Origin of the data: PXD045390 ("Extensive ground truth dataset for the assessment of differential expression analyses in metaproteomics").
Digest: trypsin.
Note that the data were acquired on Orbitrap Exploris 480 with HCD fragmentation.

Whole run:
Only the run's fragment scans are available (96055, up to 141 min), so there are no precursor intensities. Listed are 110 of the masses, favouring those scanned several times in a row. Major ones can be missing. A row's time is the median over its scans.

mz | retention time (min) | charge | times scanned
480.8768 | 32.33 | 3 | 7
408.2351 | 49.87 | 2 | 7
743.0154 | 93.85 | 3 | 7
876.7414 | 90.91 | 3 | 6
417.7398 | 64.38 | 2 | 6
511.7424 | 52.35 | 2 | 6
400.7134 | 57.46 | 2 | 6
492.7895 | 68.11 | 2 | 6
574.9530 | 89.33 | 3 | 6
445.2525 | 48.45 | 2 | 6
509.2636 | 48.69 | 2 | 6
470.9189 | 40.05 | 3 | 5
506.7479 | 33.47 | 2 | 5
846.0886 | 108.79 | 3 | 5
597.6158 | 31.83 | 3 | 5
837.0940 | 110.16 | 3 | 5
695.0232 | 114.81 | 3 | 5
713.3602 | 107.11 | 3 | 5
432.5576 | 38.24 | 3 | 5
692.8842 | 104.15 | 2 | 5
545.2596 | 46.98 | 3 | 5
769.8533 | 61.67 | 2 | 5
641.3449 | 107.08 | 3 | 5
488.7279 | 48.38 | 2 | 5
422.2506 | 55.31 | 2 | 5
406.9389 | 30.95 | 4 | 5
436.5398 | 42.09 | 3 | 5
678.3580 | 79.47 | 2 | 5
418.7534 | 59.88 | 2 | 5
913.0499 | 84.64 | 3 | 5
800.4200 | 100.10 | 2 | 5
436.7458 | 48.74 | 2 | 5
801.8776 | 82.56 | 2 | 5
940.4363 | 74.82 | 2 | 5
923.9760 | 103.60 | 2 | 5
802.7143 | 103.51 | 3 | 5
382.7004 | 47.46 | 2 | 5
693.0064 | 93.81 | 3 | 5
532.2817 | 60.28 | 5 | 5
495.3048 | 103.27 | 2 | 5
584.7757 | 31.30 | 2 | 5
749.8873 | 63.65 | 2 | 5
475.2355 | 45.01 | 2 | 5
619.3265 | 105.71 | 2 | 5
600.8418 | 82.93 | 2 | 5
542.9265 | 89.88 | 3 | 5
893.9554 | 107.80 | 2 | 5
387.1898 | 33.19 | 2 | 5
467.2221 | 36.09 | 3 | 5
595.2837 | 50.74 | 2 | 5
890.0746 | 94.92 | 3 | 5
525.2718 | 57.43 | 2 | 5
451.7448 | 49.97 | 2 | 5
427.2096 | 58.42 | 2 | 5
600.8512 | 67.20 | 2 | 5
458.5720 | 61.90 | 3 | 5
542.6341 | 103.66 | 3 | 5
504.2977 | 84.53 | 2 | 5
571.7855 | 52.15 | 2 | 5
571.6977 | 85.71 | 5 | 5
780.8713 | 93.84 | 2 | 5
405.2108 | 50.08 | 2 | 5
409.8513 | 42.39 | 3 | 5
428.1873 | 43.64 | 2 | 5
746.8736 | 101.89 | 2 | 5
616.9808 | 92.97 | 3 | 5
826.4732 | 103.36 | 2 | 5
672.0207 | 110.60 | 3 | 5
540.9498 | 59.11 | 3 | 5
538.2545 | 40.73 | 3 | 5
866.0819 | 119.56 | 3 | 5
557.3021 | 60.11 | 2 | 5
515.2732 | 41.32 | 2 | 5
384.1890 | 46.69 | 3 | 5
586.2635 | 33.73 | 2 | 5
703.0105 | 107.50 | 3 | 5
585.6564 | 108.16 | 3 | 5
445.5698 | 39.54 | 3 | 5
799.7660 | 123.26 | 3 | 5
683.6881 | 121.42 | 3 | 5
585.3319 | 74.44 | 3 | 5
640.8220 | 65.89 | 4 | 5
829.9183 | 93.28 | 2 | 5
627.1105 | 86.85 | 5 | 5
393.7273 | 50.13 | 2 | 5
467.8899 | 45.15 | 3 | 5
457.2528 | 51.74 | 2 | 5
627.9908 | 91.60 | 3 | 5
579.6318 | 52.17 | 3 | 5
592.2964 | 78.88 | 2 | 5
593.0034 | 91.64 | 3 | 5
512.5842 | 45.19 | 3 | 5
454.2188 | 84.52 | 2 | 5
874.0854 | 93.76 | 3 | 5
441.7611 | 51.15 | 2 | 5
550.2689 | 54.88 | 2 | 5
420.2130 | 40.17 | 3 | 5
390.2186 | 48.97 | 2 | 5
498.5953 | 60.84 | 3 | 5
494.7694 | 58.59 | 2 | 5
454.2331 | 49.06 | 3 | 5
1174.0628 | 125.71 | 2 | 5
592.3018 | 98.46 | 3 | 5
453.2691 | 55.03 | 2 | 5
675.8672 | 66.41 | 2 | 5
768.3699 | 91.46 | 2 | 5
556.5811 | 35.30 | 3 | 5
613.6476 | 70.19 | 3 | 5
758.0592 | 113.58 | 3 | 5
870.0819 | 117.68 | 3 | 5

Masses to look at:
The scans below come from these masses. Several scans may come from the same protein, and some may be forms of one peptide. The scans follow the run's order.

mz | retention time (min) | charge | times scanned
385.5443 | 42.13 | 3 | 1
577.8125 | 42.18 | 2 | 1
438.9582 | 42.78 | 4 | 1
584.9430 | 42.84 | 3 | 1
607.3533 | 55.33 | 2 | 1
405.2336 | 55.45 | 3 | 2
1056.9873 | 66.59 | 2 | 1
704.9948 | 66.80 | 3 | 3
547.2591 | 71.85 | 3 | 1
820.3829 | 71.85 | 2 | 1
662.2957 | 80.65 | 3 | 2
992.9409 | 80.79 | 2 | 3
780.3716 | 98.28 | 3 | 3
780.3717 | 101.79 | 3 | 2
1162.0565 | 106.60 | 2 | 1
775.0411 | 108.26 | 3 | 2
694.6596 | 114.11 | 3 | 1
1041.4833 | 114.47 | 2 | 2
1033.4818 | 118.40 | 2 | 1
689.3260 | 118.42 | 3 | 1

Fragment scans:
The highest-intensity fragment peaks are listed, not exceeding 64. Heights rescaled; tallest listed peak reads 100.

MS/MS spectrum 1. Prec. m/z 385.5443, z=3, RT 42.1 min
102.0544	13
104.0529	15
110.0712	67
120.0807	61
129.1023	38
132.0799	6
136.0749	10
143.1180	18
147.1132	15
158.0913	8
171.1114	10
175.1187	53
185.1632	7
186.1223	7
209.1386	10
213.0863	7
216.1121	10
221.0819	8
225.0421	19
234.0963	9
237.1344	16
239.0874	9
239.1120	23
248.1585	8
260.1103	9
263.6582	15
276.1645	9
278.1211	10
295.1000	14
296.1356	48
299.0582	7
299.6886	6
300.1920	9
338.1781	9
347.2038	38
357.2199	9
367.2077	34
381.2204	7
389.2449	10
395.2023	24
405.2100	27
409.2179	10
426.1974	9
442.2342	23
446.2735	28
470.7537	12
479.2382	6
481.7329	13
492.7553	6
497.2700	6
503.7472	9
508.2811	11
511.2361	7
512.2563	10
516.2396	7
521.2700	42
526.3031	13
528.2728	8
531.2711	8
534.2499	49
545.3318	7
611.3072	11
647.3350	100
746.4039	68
Peak identities: 175.1187 [y1+ +R] | 405.2100 [y3+ +TE] | 534.2499 [y4+ +E] | 647.3350 [y5+ +I] | 746.4039 [y6+ +V] | 442.2342 [y7++ +H] | 492.7553 [y8++ +T] | 521.2700 [y9++ +G] | 171.1114 [b2+ +LG] | 409.2179 [b4+ +TH] | 508.2811 [b5+ +V] | 158.0913 [y1-NH3+] | 516.2396 [y4-H2O+] | 512.2563 [y9-H2O++] | 143.1180 [a2+] | 381.2204 [a4+] | 209.1386 [int(HV-CO)] | 237.1344 [int(HV)] | 239.1120 [int(TH)] | 296.1356 [int(GTH)] | 395.2023 [int(GTHV)] | 102.0544 [immonium E] | 110.0712 [immonium H]
Putative IDs:
* LGTHVIETER, 99%

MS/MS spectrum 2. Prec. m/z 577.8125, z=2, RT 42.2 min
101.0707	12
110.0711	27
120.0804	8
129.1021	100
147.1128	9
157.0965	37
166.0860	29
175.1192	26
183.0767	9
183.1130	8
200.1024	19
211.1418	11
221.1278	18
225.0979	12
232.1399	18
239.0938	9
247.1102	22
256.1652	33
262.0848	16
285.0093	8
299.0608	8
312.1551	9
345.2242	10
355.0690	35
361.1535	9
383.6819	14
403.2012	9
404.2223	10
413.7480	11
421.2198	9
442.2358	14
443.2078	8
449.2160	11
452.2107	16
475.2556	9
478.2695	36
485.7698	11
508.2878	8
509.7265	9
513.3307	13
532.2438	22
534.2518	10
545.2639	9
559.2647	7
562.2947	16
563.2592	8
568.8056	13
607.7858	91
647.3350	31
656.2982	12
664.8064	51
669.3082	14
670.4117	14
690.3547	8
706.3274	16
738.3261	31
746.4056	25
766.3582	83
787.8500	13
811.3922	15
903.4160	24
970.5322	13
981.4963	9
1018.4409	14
Same neutral mass as scan 1, at another charge and at about the same time. Recurring here: scan 1's b5+, y1+, y4+, y5+, y6+ and y7++.
Peak identities: 175.1192 [y1+ +R] | 534.2518 [y4+ +ETE] | 647.3350 [y5+ +I] | 746.4056 [y6+ +V] | 442.2358 [y7++ +H] | 508.2878 [b5+] | 568.8056 [precursor-H2O++] | 110.0711 [immonium H]
Putative IDs:
* LGTHVIETER, 90%
Likely interfering peptide: GVVM[+15.9949]NPVDHPHGGGEGR (3+, m/z 577.61): 157.0965 [b2+] | 232.1399 [y2+] | 256.1652 [b3+] | 403.2012 [b4+] | 532.2438 [y6+] | 669.3082 [y7+] | 766.3582 [y8+] | 903.4160 [y9+] | 1018.4409 [y10+]

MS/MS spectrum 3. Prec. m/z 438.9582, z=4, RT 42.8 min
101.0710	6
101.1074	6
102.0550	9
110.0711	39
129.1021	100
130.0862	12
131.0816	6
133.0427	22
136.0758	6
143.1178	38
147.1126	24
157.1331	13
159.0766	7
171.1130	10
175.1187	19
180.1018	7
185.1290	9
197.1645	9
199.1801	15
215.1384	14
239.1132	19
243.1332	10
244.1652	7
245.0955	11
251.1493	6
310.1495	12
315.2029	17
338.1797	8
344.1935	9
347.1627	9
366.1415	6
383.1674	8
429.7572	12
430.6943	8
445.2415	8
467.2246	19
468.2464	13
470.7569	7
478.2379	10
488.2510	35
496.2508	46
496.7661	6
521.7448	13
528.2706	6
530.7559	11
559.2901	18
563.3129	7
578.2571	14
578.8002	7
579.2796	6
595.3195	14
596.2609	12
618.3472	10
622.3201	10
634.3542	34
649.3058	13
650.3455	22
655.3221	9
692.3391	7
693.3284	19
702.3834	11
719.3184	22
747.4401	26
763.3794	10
Peak identities: 175.1187 [y1+ +R] | 338.1797 [y2+ +Y] | 467.2246 [y3+ +E] | 596.2609 [y4+ +E] | 693.3284 [y5+ +P] | 347.1627 [y5++] | 251.1493 [b2+ +HL] | 430.6943 [b7++] | 530.7559 [b9++ +LS] | 579.2796 [b10++ +P] | 578.2571 [y4-H2O+] | 478.2379 [b8-H2O++] | 521.7448 [b9-H2O++] | 102.0550 [immonium E] | 110.0711 [immonium H] | 136.0758 [immonium Y]
Putative IDs:
* HLM[+15.9949]THHSLSPEEYR, 99%

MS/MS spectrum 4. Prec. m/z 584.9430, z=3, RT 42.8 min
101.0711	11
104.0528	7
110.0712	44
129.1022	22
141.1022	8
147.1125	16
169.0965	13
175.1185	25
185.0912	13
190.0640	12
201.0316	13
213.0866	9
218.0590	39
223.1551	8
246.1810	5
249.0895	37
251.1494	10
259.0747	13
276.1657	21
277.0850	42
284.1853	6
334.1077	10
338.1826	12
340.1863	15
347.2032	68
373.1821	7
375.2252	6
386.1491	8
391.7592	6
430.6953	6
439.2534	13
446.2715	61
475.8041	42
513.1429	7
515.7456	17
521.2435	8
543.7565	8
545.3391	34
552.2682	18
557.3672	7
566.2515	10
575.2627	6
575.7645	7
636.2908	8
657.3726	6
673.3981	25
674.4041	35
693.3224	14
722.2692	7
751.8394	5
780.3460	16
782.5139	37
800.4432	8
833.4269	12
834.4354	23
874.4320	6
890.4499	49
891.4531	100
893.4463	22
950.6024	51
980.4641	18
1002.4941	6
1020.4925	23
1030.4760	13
The same neutral mass as scan 3, in a different charge state and at about the same time. The peaks in common include scan 3's b2+, b7++, y1+, y2+ and y5+.
Peak identities: 175.1185 [y1+ +R] | 338.1826 [y2+ +Y] | 693.3224 [y5+ +PEE] | 780.3460 [y6+ +S] | 893.4463 [y7+ +L] | 980.4641 [y8+ +S] | 751.8394 [y12++] | 251.1494 [b2+ +HL] | 636.2908 [b5+ +M[+15.9949]TH] | 430.6953 [b7++ +HS] | 223.1551 [a2+] | 104.0528 [immonium M] | 110.0712 [immonium H]
Putative IDs:
* HLM[+15.9949]THHSLSPEEYR, 99%
Likely interfering peptide: M[+15.9949]EGC[+57.0215]QVVATR (2+, m/z 583.77): 276.1657 [y2+] | 277.0850 [b2+] | 334.1077 [b3+] | 347.2032 [y3+] | 446.2715 [y4+] | 545.3391 [y5+] | 673.3981 [y6+] | 833.4269 [y7+] | 890.4499 [y8+]

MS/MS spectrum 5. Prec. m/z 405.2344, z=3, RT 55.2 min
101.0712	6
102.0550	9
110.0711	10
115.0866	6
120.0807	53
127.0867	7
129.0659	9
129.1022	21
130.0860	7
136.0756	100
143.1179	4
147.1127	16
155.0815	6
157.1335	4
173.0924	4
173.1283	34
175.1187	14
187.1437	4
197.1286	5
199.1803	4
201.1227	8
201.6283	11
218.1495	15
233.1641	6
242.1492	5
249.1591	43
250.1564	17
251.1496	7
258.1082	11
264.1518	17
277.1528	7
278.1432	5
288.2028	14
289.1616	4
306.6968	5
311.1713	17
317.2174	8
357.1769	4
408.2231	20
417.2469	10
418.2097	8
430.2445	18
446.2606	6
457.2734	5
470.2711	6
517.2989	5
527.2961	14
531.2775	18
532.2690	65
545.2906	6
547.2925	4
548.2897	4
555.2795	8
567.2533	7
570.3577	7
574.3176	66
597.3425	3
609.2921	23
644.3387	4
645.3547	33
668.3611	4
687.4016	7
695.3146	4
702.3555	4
Peak identities: 147.1127 [y1+ +K] | 218.1495 [y2+ +A] | 317.2174 [y3+ +V] | 446.2606 [y4+ +E] | 517.2989 [y5+ +A] | 574.3176 [y6+ +G] | 687.4016 [y7+ +I] | 430.2445 [b4+] | 527.2961 [b5+ +P] | 264.1518 [b5++] | 129.1022 [y1-H2O+] | 130.0860 [y1-NH3+] | 201.1227 [y2-NH3+] | 242.1492 [int(IGA)] | 258.1082 [int(GAE)] | 357.1769 [int(GAEV)] | 102.0550 [immonium E] | 120.0807 [immonium F]
Putative IDs:
* FKGPPIGAEVAK, 99%

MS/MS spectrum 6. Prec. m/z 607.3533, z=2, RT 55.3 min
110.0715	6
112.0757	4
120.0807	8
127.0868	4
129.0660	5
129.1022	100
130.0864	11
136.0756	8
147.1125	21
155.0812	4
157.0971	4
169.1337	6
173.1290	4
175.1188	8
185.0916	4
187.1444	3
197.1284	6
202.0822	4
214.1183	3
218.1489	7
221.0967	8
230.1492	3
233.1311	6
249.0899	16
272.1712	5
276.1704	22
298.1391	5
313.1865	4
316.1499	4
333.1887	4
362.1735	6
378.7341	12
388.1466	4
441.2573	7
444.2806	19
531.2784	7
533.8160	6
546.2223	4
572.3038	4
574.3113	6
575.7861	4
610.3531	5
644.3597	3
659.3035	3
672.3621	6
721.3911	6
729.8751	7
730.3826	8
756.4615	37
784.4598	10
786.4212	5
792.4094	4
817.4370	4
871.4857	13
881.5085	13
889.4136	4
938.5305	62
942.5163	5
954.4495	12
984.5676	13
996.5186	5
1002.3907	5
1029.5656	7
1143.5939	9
Peak identities: 147.1125 [y1+ +K] | 218.1489 [y2+ +A] | 784.4598 [y8+] | 881.5085 [y9+ +P] | 441.2573 [y9++] | 938.5305 [y10+ +G] | 533.8160 [y11++ +K] | 276.1704 [b2+ +FK] | 333.1887 [b3+ +G] | 129.1022 [y1-H2O+] | 130.0864 [y1-NH3+] | 120.0807 [immonium F]
Putative IDs:
* FKGPPIGAEVAK, 99%

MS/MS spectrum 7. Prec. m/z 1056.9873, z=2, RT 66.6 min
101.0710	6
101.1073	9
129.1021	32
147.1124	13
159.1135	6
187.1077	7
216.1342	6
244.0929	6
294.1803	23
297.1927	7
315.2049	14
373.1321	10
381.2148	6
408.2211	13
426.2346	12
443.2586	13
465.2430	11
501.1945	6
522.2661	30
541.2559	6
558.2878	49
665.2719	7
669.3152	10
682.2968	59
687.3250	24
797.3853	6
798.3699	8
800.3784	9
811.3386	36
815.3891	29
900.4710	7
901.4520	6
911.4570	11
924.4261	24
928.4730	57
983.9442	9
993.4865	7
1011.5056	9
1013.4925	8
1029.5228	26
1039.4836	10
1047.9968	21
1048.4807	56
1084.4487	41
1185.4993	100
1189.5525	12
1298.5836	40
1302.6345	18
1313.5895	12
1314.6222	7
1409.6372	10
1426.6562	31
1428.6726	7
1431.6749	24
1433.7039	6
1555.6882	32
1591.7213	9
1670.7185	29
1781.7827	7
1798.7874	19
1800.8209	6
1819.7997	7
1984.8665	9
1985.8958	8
Peak identities: 147.1124 [y1+ +K] | 294.1803 [y2+ +F] | 408.2211 [y3+ +N] | 465.2430 [y4+ +G] | 522.2661 [y5+ +G] | 682.2968 [y6+ +C[+57.0215]] | 811.3386 [y7+ +E] | 924.4261 [y8+ +L] | 1084.4487 [y9+ +C[+57.0215]] | 1185.4993 [y10+ +T] | 1298.5836 [y11+ +I] | 1426.6562 [y12+ +Q] | 1555.6882 [y13+ +E] | 1670.7185 [y14+ +D] | 1798.7874 [y15+ +Q] | 1984.8665 [y17+ +SV] | 216.1342 [b2+ +KS] | 315.2049 [b3+ +V] | 443.2586 [b4+ +Q] | 558.2878 [b5+ +D] | 687.3250 [b6+ +E] | 815.3891 [b7+ +Q] | 928.4730 [b8+ +I] | 1029.5228 [b9+ +T] | 1189.5525 [b10+ +C[+57.0215]] | 1302.6345 [b11+ +L] | 1431.6749 [b12+ +E] | 1591.7213 [b13+ +C[+57.0215]] | 1819.7997 [b16+ +GGN] | 983.9442 [b17++ +F] | 129.1021 [y1-H2O+] | 665.2719 [y6-NH3+] | 1409.6372 [y12-NH3+] | 297.1927 [b3-H2O+] | 426.2346 [b4-NH3+] | 541.2559 [b5-NH3+] | 669.3152 [b6-H2O+] | 797.3853 [b7-H2O+] | 798.3699 [b7-NH3+] | 911.4570 [b8-NH3+] | 1011.5056 [b9-H2O+] | 101.1073 [a1+] | 1047.9968 [precursor-H2O++] | 1048.4807 [precursor-NH3++] | 159.1135 [int(SV-CO)] | 187.1077 [int(SV)] | 244.0929 [int(QD)] | 373.1321 [int(QDE)] | 501.1945 [int(QDEQ)] | 101.0710 [immonium Q]
Putative IDs:
* KSVQDEQITC[+57.0215]LEC[+57.0215]GGNFK, 99%

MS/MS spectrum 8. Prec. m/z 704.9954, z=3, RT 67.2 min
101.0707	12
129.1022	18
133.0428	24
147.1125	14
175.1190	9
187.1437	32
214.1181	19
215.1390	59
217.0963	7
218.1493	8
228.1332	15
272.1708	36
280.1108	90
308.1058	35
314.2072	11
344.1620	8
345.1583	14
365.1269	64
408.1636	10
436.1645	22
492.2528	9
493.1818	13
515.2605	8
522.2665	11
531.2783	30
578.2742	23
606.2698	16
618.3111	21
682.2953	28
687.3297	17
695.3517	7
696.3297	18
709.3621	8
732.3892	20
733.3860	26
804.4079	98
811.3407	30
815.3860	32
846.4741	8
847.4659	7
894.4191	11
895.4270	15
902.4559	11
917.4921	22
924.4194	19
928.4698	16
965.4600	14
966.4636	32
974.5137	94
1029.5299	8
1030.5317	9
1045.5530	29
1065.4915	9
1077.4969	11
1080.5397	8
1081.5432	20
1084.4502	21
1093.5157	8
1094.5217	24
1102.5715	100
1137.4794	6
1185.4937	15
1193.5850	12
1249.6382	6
The same neutral mass as scan 7, at another charge. The peaks in common include that scan's b9+, y1+, y5+, y6+, y7+, y8+, y9+ and y10+.
Peak identities: 147.1125 [y1+ +K] | 522.2665 [y5+] | 682.2953 [y6+ +C[+57.0215]] | 811.3407 [y7+ +E] | 924.4194 [y8+ +L] | 1084.4502 [y9+ +C[+57.0215]] | 1185.4937 [y10+ +T] | 687.3297 [b6+] | 815.3860 [b7+ +Q] | 928.4698 [b8+ +I] | 1029.5299 [b9+ +T] | 515.2605 [b9++] | 129.1022 [y1-H2O+] | 101.0707 [immonium Q] | 133.0428 [immonium C(cam)] | 1030.5317 [b9+ isotope]
Putative IDs:
* KSVQDEQITC[+57.0215]LEC[+57.0215]GGNFK, 90%
Likely interfering peptide: C[+57.0215]FGAGIVSSPSEAK (2+, m/z 705.34): 218.1493 [y2+] | 308.1058 [b2+] | 365.1269 [b3+] | 436.1645 [b4+] | 493.1818 [b5+] | 531.2783 [y5+] | 606.2698 [b6+] | 618.3111 [y6+] | 804.4079 [y8+] | 917.4921 [y9+] | 974.5137 [y10+] | 1045.5530 [y11+] | 1102.5715 [y12+] | 1249.6382 [y13+]

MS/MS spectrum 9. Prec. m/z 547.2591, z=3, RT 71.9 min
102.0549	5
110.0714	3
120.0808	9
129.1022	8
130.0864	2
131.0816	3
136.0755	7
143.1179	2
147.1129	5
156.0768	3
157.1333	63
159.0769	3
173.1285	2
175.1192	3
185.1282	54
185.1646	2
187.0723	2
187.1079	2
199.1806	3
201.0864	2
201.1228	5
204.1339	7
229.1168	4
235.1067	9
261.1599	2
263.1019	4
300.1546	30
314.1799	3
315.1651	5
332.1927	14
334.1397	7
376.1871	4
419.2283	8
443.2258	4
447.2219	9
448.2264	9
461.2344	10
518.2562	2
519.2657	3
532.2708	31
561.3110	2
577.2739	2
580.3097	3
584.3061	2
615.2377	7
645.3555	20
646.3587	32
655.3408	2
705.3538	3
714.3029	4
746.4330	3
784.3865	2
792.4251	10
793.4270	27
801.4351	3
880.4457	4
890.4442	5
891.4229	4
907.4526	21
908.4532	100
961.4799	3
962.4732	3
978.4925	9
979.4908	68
Peak identities: 156.0768 [y1+ +H] | 615.2377 [y6+] | 714.3029 [y7+ +V] | 584.3061 [b6+] | 655.3408 [b7+ +A] | 784.3865 [b8+ +E] | 908.4532 [b10-H2O+] | 102.0549 [immonium E] | 110.0714 [immonium H]
Putative IDs:
* QAEIAAAEAAVGESGEH, 65%
Likely interfering peptide: IADFLAEQGK (2+, m/z 546.29): 147.1129 [y1+] | 185.1282 [b2+] | 204.1339 [y2+] | 300.1546 [b3+] | 332.1927 [y3+] | 447.2219 [b4+] | 461.2344 [y4+] | 532.2708 [y5+] | 645.3555 [y6+] | 792.4251 [y7+] | 907.4526 [y8+] | 978.4925 [y9+]

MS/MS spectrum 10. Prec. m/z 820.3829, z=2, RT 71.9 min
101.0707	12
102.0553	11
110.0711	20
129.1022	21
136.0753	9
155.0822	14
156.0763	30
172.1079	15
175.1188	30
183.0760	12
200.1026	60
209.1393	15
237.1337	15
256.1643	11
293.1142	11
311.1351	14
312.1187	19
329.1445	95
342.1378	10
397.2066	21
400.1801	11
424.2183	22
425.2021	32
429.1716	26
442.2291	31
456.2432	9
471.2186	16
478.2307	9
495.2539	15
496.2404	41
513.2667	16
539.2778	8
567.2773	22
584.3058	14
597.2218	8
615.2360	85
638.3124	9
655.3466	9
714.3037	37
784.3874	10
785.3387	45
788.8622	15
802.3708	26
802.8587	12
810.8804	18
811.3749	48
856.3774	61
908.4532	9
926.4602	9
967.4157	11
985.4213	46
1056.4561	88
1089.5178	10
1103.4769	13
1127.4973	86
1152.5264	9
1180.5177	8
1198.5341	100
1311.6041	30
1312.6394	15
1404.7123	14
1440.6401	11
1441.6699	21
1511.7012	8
Peak identities: 156.0763 [y1+ +H] | 342.1378 [y3+ +GE] | 429.1716 [y4+ +S] | 615.2360 [y6+ +GE] | 714.3037 [y7+ +V] | 785.3387 [y8+ +A] | 856.3774 [y9+ +A] | 985.4213 [y10+ +E] | 1056.4561 [y11+ +A] | 1127.4973 [y12+ +A] | 1198.5341 [y13+ +A] | 1311.6041 [y14+ +I] | 1511.7012 [y16+ +AE] | 200.1026 [b2+ +QA] | 329.1445 [b3+ +E] | 442.2291 [b4+ +I] | 513.2667 [b5+ +A] | 584.3058 [b6+ +A] | 655.3466 [b7+ +A] | 784.3874 [b8+ +E] | 926.4602 [b10+ +AA] | 597.2218 [y6-H2O+] | 967.4157 [y10-H2O+] | 1180.5177 [y13-H2O+] | 183.0760 [b2-NH3+] | 311.1351 [b3-H2O+] | 312.1187 [b3-NH3+] | 424.2183 [b4-H2O+] | 425.2021 [b4-NH3+] | 495.2539 [b5-H2O+] | 496.2404 [b5-NH3+] | 567.2773 [b6-NH3+] | 638.3124 [b7-NH3+] | 908.4532 [b10-H2O+] | 101.0707 [a1+] | 172.1079 [a2+] | 811.3749 [precursor-H2O++] | 256.1643 [int(IAA)] | 102.0553 [immonium E] | 110.0711 [immonium H]
Putative IDs:
* QAEIAAAEAAVGESGEH, 99%

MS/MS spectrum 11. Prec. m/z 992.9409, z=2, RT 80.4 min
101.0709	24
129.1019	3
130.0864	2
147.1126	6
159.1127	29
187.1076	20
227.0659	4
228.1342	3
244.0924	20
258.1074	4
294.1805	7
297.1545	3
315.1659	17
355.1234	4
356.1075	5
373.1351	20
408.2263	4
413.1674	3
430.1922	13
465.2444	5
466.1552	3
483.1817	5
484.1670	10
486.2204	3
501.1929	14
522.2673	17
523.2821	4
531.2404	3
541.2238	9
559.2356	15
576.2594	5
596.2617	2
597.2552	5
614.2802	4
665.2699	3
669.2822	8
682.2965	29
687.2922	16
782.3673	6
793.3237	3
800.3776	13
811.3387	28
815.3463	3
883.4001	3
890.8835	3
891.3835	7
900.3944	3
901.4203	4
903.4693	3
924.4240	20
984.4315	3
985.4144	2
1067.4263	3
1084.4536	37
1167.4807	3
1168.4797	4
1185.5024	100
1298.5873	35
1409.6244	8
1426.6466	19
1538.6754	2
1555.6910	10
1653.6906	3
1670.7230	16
Compared with scan 7, the neutral mass is about 128.09 Da lighter. Recurring here: that scan's y7+, y8+, y9+, y10+, y11+, y12+, y13+ and y14+. Shifted by that mass: that scan's b3+ to 187.1076 (b2+ here), b4+ to 315.1659 (b3+ here), b5+ to 430.1922 (b4+ here), b6+ to 559.2356 (b5+ here), b7+ to 687.2922 (b6+ here).
Peak identities: 147.1126 [y1+ +K] | 294.1805 [y2+ +F] | 408.2263 [y3+ +N] | 465.2444 [y4+ +G] | 522.2673 [y5+ +G] | 682.2965 [y6+ +C[+57.0215]] | 811.3387 [y7+ +E] | 924.4240 [y8+ +L] | 1084.4536 [y9+ +C[+57.0215]] | 1185.5024 [y10+ +T] | 1298.5873 [y11+ +I] | 1426.6466 [y12+ +Q] | 1555.6910 [y13+ +E] | 1670.7230 [y14+ +D] | 187.1076 [b2+ +SV] | 315.1659 [b3+ +Q] | 430.1922 [b4+ +D] | 559.2356 [b5+ +E] | 687.2922 [b6+ +Q] | 800.3776 [b7+ +I] | 901.4203 [b8+ +T] | 129.1019 [y1-H2O+] | 130.0864 [y1-NH3+] | 665.2699 [y6-NH3+] | 793.3237 [y7-H2O+] | 1067.4263 [y9-NH3+] | 1167.4807 [y10-H2O+] | 1168.4797 [y10-NH3+] | 1409.6244 [y12-NH3+] | 1653.6906 [y14-NH3+] | 890.8835 [y15-H2O++] | 891.3835 [y15-NH3++] | 297.1545 [b3-H2O+] | 413.1674 [b4-NH3+] | 541.2238 [b5-H2O+] | 669.2822 [b6-H2O+] | 782.3673 [b7-H2O+] | 159.1127 [a2+] | 531.2404 [a5+] | 984.4315 [precursor-NH3++] | 228.1342 [int(VQ)] | 244.0924 [int(QD)] | 258.1074 [int(EQ)] | 355.1234 [int(QDE-H2O)] | 373.1351 [int(QDE)] | 486.2204 [int(DEQI)] | 501.1929 [int(QDEQ)] | 101.0709 [immonium Q]
Putative IDs:
* SVQDEQITC[+57.0215]LEC[+57.0215]GGNFK, 99%

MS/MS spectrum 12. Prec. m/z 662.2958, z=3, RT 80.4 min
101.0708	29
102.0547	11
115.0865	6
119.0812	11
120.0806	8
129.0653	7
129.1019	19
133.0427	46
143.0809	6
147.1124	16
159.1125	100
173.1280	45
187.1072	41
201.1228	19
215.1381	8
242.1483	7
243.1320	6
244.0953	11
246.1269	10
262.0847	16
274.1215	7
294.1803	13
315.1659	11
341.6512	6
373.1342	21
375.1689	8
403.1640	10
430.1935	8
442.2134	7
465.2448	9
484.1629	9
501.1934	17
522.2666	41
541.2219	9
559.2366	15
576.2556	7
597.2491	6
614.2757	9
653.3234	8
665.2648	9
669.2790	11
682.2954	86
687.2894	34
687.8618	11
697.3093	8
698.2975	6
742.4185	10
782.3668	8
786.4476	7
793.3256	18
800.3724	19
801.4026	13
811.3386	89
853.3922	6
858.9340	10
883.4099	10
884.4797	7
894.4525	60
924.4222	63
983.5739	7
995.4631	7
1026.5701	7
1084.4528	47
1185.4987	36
Same neutral mass as scan 11, in a different charge state and at about the same time. Shared peaks include scan 11's y2+, y4+, y5+, y6+, y7+, y8+, y9+ and y10+.
Peak identities: 147.1124 [y1+ +K] | 294.1803 [y2+ +F] | 465.2448 [y4+ +GN] | 522.2666 [y5+ +G] | 682.2954 [y6+ +C[+57.0215]] | 341.6512 [y6++] | 811.3386 [y7+ +E] | 924.4222 [y8+ +L] | 1084.4528 [y9+ +C[+57.0215]] | 1185.4987 [y10+ +T] | 187.1072 [b2+ +SV] | 315.1659 [b3+ +Q] | 430.1935 [b4+ +D] | 559.2366 [b5+ +E] | 687.2894 [b6+ +Q] | 800.3724 [b7+ +I] | 129.1019 [y1-H2O+] | 665.2648 [y6-NH3+] | 793.3256 [y7-H2O+] | 541.2219 [b5-H2O+] | 669.2790 [b6-H2O+] | 782.3668 [b7-H2O+] | 883.4099 [b8-H2O+] | 159.1125 [a2+] | 215.1381 [int(IT)] | 242.1483 [int(QI)] | 243.1320 [int(LE)] | 246.1269 [int(C[+57.0215]L-CO)] | 262.0847 [int(TC[+57.0215])] | 274.1215 [int(C[+57.0215]L)] | 373.1342 [int(QDE)] | 375.1689 [int(ITC[+57.0215])] | 403.1640 [int(C[+57.0215]LE)] | 501.1934 [int(QDEQ)] | 101.0708 [immonium Q] | 102.0547 [immonium E] | 120.0806 [immonium F] | 133.0427 [immonium C(cam)]
Putative IDs:
* SVQDEQITC[+57.0215]LEC[+57.0215]GGNFK, 99%

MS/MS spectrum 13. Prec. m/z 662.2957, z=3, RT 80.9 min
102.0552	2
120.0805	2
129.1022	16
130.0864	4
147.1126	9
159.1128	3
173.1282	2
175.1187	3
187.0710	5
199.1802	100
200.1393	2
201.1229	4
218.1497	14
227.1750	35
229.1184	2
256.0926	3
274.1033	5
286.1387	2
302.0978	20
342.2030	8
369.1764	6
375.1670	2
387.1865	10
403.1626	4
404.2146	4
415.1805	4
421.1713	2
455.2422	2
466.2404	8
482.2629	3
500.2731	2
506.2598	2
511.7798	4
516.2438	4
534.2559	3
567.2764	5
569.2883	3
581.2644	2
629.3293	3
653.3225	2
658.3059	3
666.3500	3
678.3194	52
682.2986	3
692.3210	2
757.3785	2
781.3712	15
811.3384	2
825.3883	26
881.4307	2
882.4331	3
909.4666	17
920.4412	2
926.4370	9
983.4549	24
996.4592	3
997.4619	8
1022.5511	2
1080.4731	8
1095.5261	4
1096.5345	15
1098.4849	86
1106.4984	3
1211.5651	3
Same precursor as scan 12 and at about the same time. The peaks in common include scan 12's y1+, y6+ and y7+.
Peak identities: 147.1126 [y1+ +K] | 682.2986 [y6+] | 811.3384 [y7+ +E] | 129.1022 [y1-H2O+] | 130.0864 [y1-NH3+] | 159.1128 [a2+] | 102.0552 [immonium E] | 120.0805 [immonium F]
Putative IDs:
* SVQDEQITC[+57.0215]LEC[+57.0215]GGNFK, 60%
Likely interfering peptide: LIDGTFPDYQR (2+, m/z 662.83): 175.1187 [y1+] | 227.1750 [b2+] | 342.2030 [b3+] | 466.2404 [y3+] | 500.2731 [b5+] | 581.2644 [y4+] | 678.3194 [y5+] | 825.3883 [y6+] | 926.4370 [y7+] | 983.4549 [y8+] | 1098.4849 [y9+] | 1211.5651 [y10+]

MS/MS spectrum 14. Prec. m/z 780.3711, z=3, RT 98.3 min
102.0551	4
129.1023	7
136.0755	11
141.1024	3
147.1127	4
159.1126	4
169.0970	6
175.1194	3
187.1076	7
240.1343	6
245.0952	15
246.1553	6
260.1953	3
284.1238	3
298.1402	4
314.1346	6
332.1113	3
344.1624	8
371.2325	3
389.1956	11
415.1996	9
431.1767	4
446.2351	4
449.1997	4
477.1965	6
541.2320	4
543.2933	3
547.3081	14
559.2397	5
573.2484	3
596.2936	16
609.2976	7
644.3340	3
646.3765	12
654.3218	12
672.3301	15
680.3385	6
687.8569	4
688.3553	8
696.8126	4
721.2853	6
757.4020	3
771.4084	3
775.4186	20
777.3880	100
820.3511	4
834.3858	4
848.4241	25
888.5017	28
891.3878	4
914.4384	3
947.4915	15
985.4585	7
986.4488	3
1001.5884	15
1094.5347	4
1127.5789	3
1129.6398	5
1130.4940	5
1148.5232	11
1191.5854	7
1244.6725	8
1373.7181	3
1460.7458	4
Peak identities: 175.1194 [y1+ +R] | 246.1553 [y2+ +A] | 446.2351 [y4+ +AE] | 609.2976 [y5+ +Y] | 680.3385 [y6+ +A] | 777.3880 [y7+ +P] | 389.1956 [y7++] | 848.4241 [y8+ +A] | 947.4915 [y9+ +V] | 1094.5347 [y10+ +M[+15.9949]] | 1191.5854 [y11+ +P] | 596.2936 [y11++] | 834.3858 [y15++] | 672.3301 [b5+] | 985.4585 [b8+ +PTD] | 1148.5232 [b9+ +Y] | 696.8126 [b11++ +PM[+15.9949]] | 1127.5789 [y11-CH4SO+] | 240.1343 [b2-H2O+] | 654.3218 [b5-H2O+] | 102.0551 [a1+] | 644.3340 [a5+] | 141.1024 [int(AP-CO)] | 169.0970 [int(AP)] | 245.0952 [int(PM[+15.9949])] | 314.1346 [int(PTD)] | 344.1624 [int(PM[+15.9949]V)] | 415.1996 [int(WDL)] | 477.1965 [int(PTDY)] | 543.2933 [int(KWDL)] | 721.2853 [int(PTDYPM[+15.9949])] | 136.0755 [immonium Y]
Putative IDs:
* EKWDLPTDYPM[+15.9949]VAPAYAEAR, 99%
Likely interfering peptide: VSEDQLLEVGTEIK (2+, m/z 780.41): 147.1127 [y1+] | 187.1076 [b2+] | 260.1953 [y2+] | 431.1767 [b4+] | 547.3081 [y5+] | 646.3765 [y6+] | 775.4186 [y7+] | 888.5017 [y8+] | 914.4384 [b8+] | 1001.5884 [y9+] | 1129.6398 [y10+] | 1244.6725 [y11+] | 1373.7181 [y12+] | 1460.7458 [y13+]

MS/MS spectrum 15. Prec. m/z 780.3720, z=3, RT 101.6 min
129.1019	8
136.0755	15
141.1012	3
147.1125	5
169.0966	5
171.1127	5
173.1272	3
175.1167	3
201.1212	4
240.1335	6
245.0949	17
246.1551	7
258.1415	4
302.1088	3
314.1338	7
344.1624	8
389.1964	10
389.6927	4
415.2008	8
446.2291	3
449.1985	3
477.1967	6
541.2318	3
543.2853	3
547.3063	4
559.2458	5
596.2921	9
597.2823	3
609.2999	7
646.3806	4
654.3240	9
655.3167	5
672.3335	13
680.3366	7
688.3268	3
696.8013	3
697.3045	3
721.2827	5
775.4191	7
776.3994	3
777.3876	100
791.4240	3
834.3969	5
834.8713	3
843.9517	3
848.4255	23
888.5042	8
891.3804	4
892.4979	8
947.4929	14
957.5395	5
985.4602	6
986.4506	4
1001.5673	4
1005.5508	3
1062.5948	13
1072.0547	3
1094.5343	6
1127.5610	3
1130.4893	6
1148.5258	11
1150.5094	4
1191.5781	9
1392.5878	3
The same precursor as scan 14, but 3 min later. Shared peaks include scan 14's y7+, y7++, y8+, y9+, y10+, y11+, y11++ and y15++.
Peak identities: 175.1167 [y1+ +R] | 246.1551 [y2+ +A] | 446.2291 [y4+ +AE] | 609.2999 [y5+ +Y] | 680.3366 [y6+ +A] | 777.3876 [y7+ +P] | 389.1964 [y7++] | 848.4255 [y8+ +A] | 947.4929 [y9+ +V] | 1094.5343 [y10+ +M[+15.9949]] | 1191.5781 [y11+ +P] | 596.2921 [y11++] | 834.3969 [y15++] | 258.1415 [b2+ +EK] | 559.2458 [b4+ +WD] | 672.3335 [b5+ +L] | 985.4602 [b8+ +PTD] | 1148.5258 [b9+ +Y] | 1392.5878 [b11+ +PM[+15.9949]] | 696.8013 [b11++] | 240.1335 [b2-H2O+] | 541.2318 [b4-H2O+] | 654.3240 [b5-H2O+] | 655.3167 [b5-NH3+] | 141.1012 [int(AP-CO)] | 169.0966 [int(AP)] | 171.1127 [int(VA)] | 245.0949 [int(PM[+15.9949])] | 314.1338 [int(PTD)] | 344.1624 [int(PM[+15.9949]V)] | 415.2008 [int(PM[+15.9949]VA)] | 477.1967 [int(PTDY)] | 721.2827 [int(PTDYPM[+15.9949])] | 136.0755 [immonium Y] | 697.3045 [b11++ isotope]
Putative IDs:
* EKWDLPTDYPM[+15.9949]VAPAYAEAR, 99%

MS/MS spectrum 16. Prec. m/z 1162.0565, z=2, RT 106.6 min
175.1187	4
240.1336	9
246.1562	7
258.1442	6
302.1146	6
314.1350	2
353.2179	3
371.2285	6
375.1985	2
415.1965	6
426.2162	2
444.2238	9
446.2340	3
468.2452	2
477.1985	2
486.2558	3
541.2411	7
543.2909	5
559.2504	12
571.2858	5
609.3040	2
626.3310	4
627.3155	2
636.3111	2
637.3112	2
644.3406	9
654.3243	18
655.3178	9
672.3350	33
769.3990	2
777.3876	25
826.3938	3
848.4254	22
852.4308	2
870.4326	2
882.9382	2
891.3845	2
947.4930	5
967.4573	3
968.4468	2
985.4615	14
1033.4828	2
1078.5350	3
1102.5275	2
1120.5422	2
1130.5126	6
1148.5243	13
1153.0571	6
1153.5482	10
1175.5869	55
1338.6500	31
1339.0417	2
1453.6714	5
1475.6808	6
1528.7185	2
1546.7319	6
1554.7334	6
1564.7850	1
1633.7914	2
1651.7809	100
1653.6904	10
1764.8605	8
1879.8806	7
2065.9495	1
Compared with scan 14, this peptide measures about 15.99 Da lighter. Shared peaks include that scan's b9+, y1+, y2+, y4+, y5+, y7+, y8+ and y9+. Shifted by that mass, divided by the ion's charge: that scan's y10+ to 1078.5350, y11+ to 1175.5869, y15++ to 826.3938.
Peak identities: 175.1187 [y1+ +R] | 246.1562 [y2+ +A] | 375.1985 [y3+ +E] | 446.2340 [y4+ +A] | 609.3040 [y5+ +Y] | 777.3876 [y7+ +PA] | 848.4254 [y8+ +A] | 947.4930 [y9+ +V] | 1078.5350 [y10+ +M] | 1175.5869 [y11+ +P] | 1338.6500 [y12+ +Y] | 1453.6714 [y13+ +D] | 1554.7334 [y14+ +T] | 1651.7809 [y15+ +P] | 826.3938 [y15++] | 1764.8605 [y16+ +L] | 882.9382 [y16++] | 1879.8806 [y17+ +D] | 2065.9495 [y18+ +W] | 1033.4828 [y18++] | 258.1442 [b2+ +EK] | 444.2238 [b3+ +W] | 559.2504 [b4+ +D] | 672.3350 [b5+ +L] | 870.4326 [b7+ +PT] | 985.4615 [b8+ +D] | 1148.5243 [b9+ +Y] | 1475.6808 [b12+ +PMV] | 1546.7319 [b13+ +A] | 240.1336 [b2-H2O+] | 426.2162 [b3-H2O+] | 541.2411 [b4-H2O+] | 654.3243 [b5-H2O+] | 852.4308 [b7-H2O+] | 967.4573 [b8-H2O+] | 1130.5126 [b9-H2O+] | 1528.7185 [b13-H2O+] | 644.3406 [a5+] | 1153.0571 [precursor-H2O++] | 1153.5482 [precursor-NH3++] | 302.1146 [int(WD)] | 314.1350 [int(PTD)] | 415.1965 [int(WDL)] | 477.1985 [int(PTDY)] | 543.2909 [int(KWDL)]
Putative IDs:
* EKWDLPTDYPMVAPAYAEAR, 99%

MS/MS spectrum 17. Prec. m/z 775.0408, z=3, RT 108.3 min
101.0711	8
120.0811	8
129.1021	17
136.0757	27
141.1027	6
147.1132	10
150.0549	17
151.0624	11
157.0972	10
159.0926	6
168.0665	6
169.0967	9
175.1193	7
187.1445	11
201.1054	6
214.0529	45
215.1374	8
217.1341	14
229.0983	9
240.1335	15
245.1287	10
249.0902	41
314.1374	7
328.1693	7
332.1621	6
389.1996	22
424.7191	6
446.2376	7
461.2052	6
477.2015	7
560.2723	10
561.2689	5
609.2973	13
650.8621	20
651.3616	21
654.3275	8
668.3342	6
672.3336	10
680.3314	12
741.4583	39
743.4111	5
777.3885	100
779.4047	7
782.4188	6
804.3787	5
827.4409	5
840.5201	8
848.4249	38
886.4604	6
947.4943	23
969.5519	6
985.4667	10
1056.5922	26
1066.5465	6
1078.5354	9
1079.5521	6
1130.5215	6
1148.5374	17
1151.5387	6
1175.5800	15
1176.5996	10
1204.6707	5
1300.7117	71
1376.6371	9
Same neutral mass as scan 16, at another charge, but 2 min later. Recurring here: that scan's y1+, y4+, y5+, y7+, y8+, y9+, y10+ and y11+.
Peak identities: 175.1193 [y1+ +R] | 446.2376 [y4+ +AEA] | 609.2973 [y5+ +Y] | 680.3314 [y6+ +A] | 777.3885 [y7+ +P] | 389.1996 [y7++] | 848.4249 [y8+ +A] | 424.7191 [y8++] | 947.4943 [y9+ +V] | 1078.5354 [y10+ +M] | 1175.5800 [y11+ +P] | 672.3336 [b5+] | 985.4667 [b8+ +PTD] | 1148.5374 [b9+ +Y] | 1376.6371 [b11+ +PM] | 332.1621 [y6-NH3++] | 240.1335 [b2-H2O+] | 654.3275 [b5-H2O+] | 1130.5215 [b9-H2O+] | 314.1374 [int(PTD)] | 328.1693 [int(PMV)] | 477.2015 [int(PTDY)] | 136.0757 [immonium Y] | 159.0926 [immonium W]
Putative IDs:
* EKWDLPTDYPMVAPAYAEAR, 99%

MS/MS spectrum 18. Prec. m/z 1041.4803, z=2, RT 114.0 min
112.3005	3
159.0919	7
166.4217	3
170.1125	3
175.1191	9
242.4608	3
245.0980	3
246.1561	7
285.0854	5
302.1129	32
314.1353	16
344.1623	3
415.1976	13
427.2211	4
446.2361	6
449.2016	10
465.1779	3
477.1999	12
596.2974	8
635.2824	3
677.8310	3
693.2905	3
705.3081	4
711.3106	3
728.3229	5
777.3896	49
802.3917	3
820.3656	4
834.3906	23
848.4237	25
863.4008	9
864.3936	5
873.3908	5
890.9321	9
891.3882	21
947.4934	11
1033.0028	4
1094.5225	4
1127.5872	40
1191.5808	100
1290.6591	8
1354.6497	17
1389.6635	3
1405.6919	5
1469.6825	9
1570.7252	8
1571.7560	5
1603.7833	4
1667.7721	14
Compared with scan 14, the neutral mass is about 257.15 Da lighter. Shared peaks include scan 14's y4+, y7+, y8+, y9+, y10+, y11+, y11++ and y15++. Shifted by that mass: that scan's b8+ to 728.3229 (b6+ here), b9+ to 891.3882 (b7+ here).
Peak identities: 175.1191 [y1+ +R] | 246.1561 [y2+ +A] | 446.2361 [y4+ +AE] | 777.3896 [y7+ +PAY] | 848.4237 [y8+ +A] | 947.4934 [y9+ +V] | 1094.5225 [y10+ +M[+15.9949]] | 1191.5808 [y11+ +P] | 596.2974 [y11++] | 1354.6497 [y12+ +Y] | 677.8310 [y12++] | 1469.6825 [y13+ +D] | 1570.7252 [y14+ +T] | 1667.7721 [y15+ +P] | 834.3906 [y15++] | 890.9321 [y16++ +L] | 302.1129 [b2+ +WD] | 415.1976 [b3+ +L] | 728.3229 [b6+ +PTD] | 891.3882 [b7+ +Y] | 1127.5872 [y11-CH4SO+] | 1603.7833 [y15-CH4SO+] | 802.3917 [y15-CH4SO++] | 314.1353 [int(PTD)] | 344.1623 [int(PM[+15.9949]V)] | 427.2211 [int(DLPT)] | 477.1999 [int(PTDY)] | 159.0919 [immonium W]
Putative IDs:
* WDLPTDYPM[+15.9949]VAPAYAEAR, 99%

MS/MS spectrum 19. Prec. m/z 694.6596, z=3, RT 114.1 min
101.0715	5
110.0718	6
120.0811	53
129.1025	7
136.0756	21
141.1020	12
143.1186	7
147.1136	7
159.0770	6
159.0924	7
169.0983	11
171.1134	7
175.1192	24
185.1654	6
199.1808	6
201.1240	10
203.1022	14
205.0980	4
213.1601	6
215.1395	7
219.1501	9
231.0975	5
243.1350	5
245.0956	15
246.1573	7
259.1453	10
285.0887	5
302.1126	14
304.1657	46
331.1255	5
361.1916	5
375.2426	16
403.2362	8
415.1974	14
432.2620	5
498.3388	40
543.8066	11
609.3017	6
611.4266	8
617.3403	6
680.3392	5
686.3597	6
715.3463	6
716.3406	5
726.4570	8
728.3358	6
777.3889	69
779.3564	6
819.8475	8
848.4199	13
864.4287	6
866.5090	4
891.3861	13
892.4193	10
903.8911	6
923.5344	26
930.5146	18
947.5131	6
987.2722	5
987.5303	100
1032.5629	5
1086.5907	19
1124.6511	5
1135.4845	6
Same neutral mass as scan 18, in a different charge state and at about the same time. The peaks in common include scan 18's b3+, b6+, b7+, y1+, y2+, y7+, y8+ and y9+.
Peak identities: 175.1192 [y1+ +R] | 246.1573 [y2+ +A] | 609.3017 [y5+ +YAE] | 680.3392 [y6+ +A] | 777.3889 [y7+ +P] | 848.4199 [y8+ +A] | 947.5131 [y9+ +V] | 302.1126 [b2+ +WD] | 415.1974 [b3+ +L] | 728.3358 [b6+ +PTD] | 891.3861 [b7+ +Y] | 1135.4845 [b9+ +PM[+15.9949]] | 136.0756 [immonium Y] | 159.0924 [immonium W]
Putative IDs:
* WDLPTDYPM[+15.9949]VAPAYAEAR, 99%

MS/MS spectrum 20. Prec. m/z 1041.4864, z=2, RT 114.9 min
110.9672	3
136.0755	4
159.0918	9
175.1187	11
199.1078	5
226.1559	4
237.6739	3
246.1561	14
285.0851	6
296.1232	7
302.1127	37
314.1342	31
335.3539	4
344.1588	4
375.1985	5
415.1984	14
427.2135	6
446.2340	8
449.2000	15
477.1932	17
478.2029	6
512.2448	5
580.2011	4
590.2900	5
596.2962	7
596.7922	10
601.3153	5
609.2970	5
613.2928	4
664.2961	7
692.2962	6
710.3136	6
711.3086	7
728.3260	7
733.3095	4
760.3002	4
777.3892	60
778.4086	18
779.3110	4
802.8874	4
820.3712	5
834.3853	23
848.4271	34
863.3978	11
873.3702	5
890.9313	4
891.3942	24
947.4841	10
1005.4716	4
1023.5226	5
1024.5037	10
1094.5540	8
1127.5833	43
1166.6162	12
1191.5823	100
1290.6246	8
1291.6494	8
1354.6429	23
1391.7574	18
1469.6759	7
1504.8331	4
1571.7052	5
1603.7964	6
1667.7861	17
Same neutral mass as scan 19, in a different charge state. Shared peaks include that scan's b3+, b6+, b7+, y1+, y2+, y5+, y7+ and y8+.
Peak identities: 175.1187 [y1+ +R] | 246.1561 [y2+ +A] | 375.1985 [y3+ +E] | 446.2340 [y4+ +A] | 609.2970 [y5+ +Y] | 777.3892 [y7+ +PA] | 848.4271 [y8+ +A] | 947.4841 [y9+ +V] | 1191.5823 [y11+ +PM[+15.9949]] | 596.2962 [y11++] | 1354.6429 [y12+ +Y] | 1469.6759 [y13+ +D] | 1667.7861 [y15+ +PT] | 834.3853 [y15++] | 890.9313 [y16++ +L] | 302.1127 [b2+ +WD] | 415.1984 [b3+ +L] | 512.2448 [b4+ +P] | 613.2928 [b5+ +T] | 728.3260 [b6+ +D] | 891.3942 [b7+ +Y] | 1127.5833 [y11-CH4SO+] | 710.3136 [b6-H2O+] | 873.3702 [b7-H2O+] | 863.3978 [a7+] | 199.1078 [int(PT)] | 296.1232 [int(PTD-H2O)] | 314.1342 [int(PTD)] | 136.0755 [immonium Y] | 159.0918 [immonium W] | 596.7922 [y11++ isotope]
Putative IDs:
* WDLPTDYPM[+15.9949]VAPAYAEAR, 99%

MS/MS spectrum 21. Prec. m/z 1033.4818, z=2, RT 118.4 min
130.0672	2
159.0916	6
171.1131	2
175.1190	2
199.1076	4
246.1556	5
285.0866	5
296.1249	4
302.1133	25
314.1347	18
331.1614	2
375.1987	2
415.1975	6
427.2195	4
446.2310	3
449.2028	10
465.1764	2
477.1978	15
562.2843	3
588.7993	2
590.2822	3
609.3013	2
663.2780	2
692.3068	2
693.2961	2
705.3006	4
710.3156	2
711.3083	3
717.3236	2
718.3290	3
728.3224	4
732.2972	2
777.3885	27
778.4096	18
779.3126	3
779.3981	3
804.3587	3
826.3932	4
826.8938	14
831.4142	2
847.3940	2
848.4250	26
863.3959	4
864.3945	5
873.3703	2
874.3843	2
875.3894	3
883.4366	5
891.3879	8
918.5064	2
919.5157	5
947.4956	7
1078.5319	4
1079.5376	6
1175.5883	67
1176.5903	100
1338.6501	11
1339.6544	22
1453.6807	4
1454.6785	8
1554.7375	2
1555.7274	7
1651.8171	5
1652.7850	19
Against scan 18, the neutral mass is about 16.00 Da lighter. Recurring here: scan 18's b6+, b7+, y1+, y2+, y4+, y7+, y8+ and y9+. Moved by the same mass: scan 18's y10+ to 1078.5319, y11+ to 1175.5883, y12+ to 1338.6501, y13+ to 1453.6807, y14+ to 1554.7375.
Peak identities: 175.1190 [y1+ +R] | 246.1556 [y2+ +A] | 375.1987 [y3+ +E] | 446.2310 [y4+ +A] | 609.3013 [y5+ +Y] | 777.3885 [y7+ +PA] | 848.4250 [y8+ +A] | 947.4956 [y9+ +V] | 1078.5319 [y10+ +M] | 1175.5883 [y11+ +P] | 1338.6501 [y12+ +Y] | 1453.6807 [y13+ +D] | 1554.7375 [y14+ +T] | 826.3932 [y15++ +P] | 302.1133 [b2+ +WD] | 415.1975 [b3+ +L] | 728.3224 [b6+ +PTD] | 891.3879 [b7+ +Y] | 710.3156 [b6-H2O+] | 873.3703 [b7-H2O+] | 863.3959 [a7+] | 171.1131 [int(VA)] | 199.1076 [int(PT)] | 296.1249 [int(PTD-H2O)] | 314.1347 [int(PTD)] | 427.2195 [int(DLPT)] | 477.1978 [int(PTDY)] | 159.0916 [immonium W] | 864.3945 [a7+ isotope]
Putative IDs:
* WDLPTDYPMVAPAYAEAR, 90%

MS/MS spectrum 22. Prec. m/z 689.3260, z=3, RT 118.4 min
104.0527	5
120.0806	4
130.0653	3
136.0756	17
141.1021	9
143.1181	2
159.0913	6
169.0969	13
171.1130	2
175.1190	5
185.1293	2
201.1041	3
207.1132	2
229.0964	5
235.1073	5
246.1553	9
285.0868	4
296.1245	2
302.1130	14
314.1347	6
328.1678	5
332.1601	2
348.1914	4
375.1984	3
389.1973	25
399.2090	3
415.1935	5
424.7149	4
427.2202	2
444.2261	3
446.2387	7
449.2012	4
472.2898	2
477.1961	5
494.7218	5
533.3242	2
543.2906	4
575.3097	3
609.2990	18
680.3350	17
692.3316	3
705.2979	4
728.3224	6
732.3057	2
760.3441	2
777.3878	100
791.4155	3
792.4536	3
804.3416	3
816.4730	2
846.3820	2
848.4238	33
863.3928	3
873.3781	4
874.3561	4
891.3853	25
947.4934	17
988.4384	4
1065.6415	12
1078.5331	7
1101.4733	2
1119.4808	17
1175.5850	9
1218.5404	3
Same neutral mass as scan 21, at another charge and at about the same time. Shared peaks include scan 21's y3+, y4+, y5+, y7+, y8+, y9+, y10+ and y11+.
Peak identities: 175.1190 [y1+ +R] | 246.1553 [y2+ +A] | 375.1984 [y3+ +E] | 446.2387 [y4+ +A] | 609.2990 [y5+ +Y] | 680.3350 [y6+ +A] | 777.3878 [y7+ +P] | 389.1973 [y7++] | 848.4238 [y8+ +A] | 424.7149 [y8++] | 947.4934 [y9+ +V] | 1078.5331 [y10+ +M] | 1175.5850 [y11+ +P] | 302.1130 [b2+ +WD] | 415.1935 [b3+ +L] | 728.3224 [b6+ +PTD] | 891.3853 [b7+ +Y] | 988.4384 [b8+ +P] | 1119.4808 [b9+ +M] | 1218.5404 [b10+ +V] | 332.1601 [y6-NH3++] | 873.3781 [b7-H2O+] | 1101.4733 [b9-H2O+] | 863.3928 [a7+] | 141.1021 [int(AP-CO)] | 143.1181 [int(VA-CO)] | 169.0969 [int(AP)] | 171.1130 [int(VA)] | 207.1132 [int(AY-CO)] | 235.1073 [int(AY)] | 296.1245 [int(PTD-H2O)] | 314.1347 [int(PTD)] | 328.1678 [int(PMV)] | 427.2202 [int(DLPT)] | 477.1961 [int(PTDY)] | 104.0527 [immonium M] | 136.0756 [immonium Y] | 159.0913 [immonium W]
Putative IDs:
* WDLPTDYPMVAPAYAEAR, 99%

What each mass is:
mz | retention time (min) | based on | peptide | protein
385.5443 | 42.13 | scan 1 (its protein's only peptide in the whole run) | LGTHVIETER | Two-component response regulator transcriptional regulatory protein (Q1MGZ8) (rests on one peptide)
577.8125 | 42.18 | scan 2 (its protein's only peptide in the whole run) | LGTHVIETER | Two-component response regulator transcriptional regulatory protein (Q1MGZ8) (rests on one peptide)
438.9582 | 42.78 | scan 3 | HLM[+15.9949]THHSLSPEEYR | rosR
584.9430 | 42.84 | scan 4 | HLM[+15.9949]THHSLSPEEYR | rosR
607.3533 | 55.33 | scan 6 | FKGPPIGAEVAK | Transmembrane component of ABC transporter (Q1MDZ3)
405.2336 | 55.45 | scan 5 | FKGPPIGAEVAK | Transmembrane component of ABC transporter (Q1MDZ3)
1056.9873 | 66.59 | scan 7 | KSVQDEQITC[+57.0215]LEC[+57.0215]GGNFK | rosR
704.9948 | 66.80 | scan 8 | KSVQDEQITC[+57.0215]LEC[+57.0215]GGNFK | rosR
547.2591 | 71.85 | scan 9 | QAEIAAAEAAVGESGEH (uncertain) | Transmembrane component of ABC transporter (Q1MDZ3), if the peptide is right
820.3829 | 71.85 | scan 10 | QAEIAAAEAAVGESGEH | Transmembrane component of ABC transporter (Q1MDZ3)
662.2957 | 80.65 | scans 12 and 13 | SVQDEQITC[+57.0215]LEC[+57.0215]GGNFK | rosR
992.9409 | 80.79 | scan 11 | SVQDEQITC[+57.0215]LEC[+57.0215]GGNFK | rosR
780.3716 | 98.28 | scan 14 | EKWDLPTDYPM[+15.9949]VAPAYAEAR | rosR
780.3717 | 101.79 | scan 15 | EKWDLPTDYPM[+15.9949]VAPAYAEAR | rosR
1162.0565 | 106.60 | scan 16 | EKWDLPTDYPMVAPAYAEAR | rosR
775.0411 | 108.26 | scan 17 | EKWDLPTDYPMVAPAYAEAR | rosR
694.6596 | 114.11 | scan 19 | WDLPTDYPM[+15.9949]VAPAYAEAR | rosR
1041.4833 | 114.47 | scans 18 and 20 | WDLPTDYPM[+15.9949]VAPAYAEAR | rosR
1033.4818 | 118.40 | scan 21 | WDLPTDYPMVAPAYAEAR | rosR
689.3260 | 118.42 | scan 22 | WDLPTDYPMVAPAYAEAR | rosR

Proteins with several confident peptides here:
- Scans 3, 4, 7, 8, 11, 12, 14, 15, 16, 17, 18, 19, 20, 21 and 22: 5 peptides of Nodulation competitiveness transcriptional regulator (rosR, Q1MJI4, Rhizobium johnstonii). These scans cover residues 70-87 and 92-125 of its 143 residues. Scan 13 may belong here too.
- Scans 5, 6 and 10: 2 peptides of Transmembrane component of ABC transporter (RL3347, Q1MDZ3, Rhizobium johnstonii). These scans cover residues 491-502 and 504-520 of its 520 residues. Scan 9 may belong here too.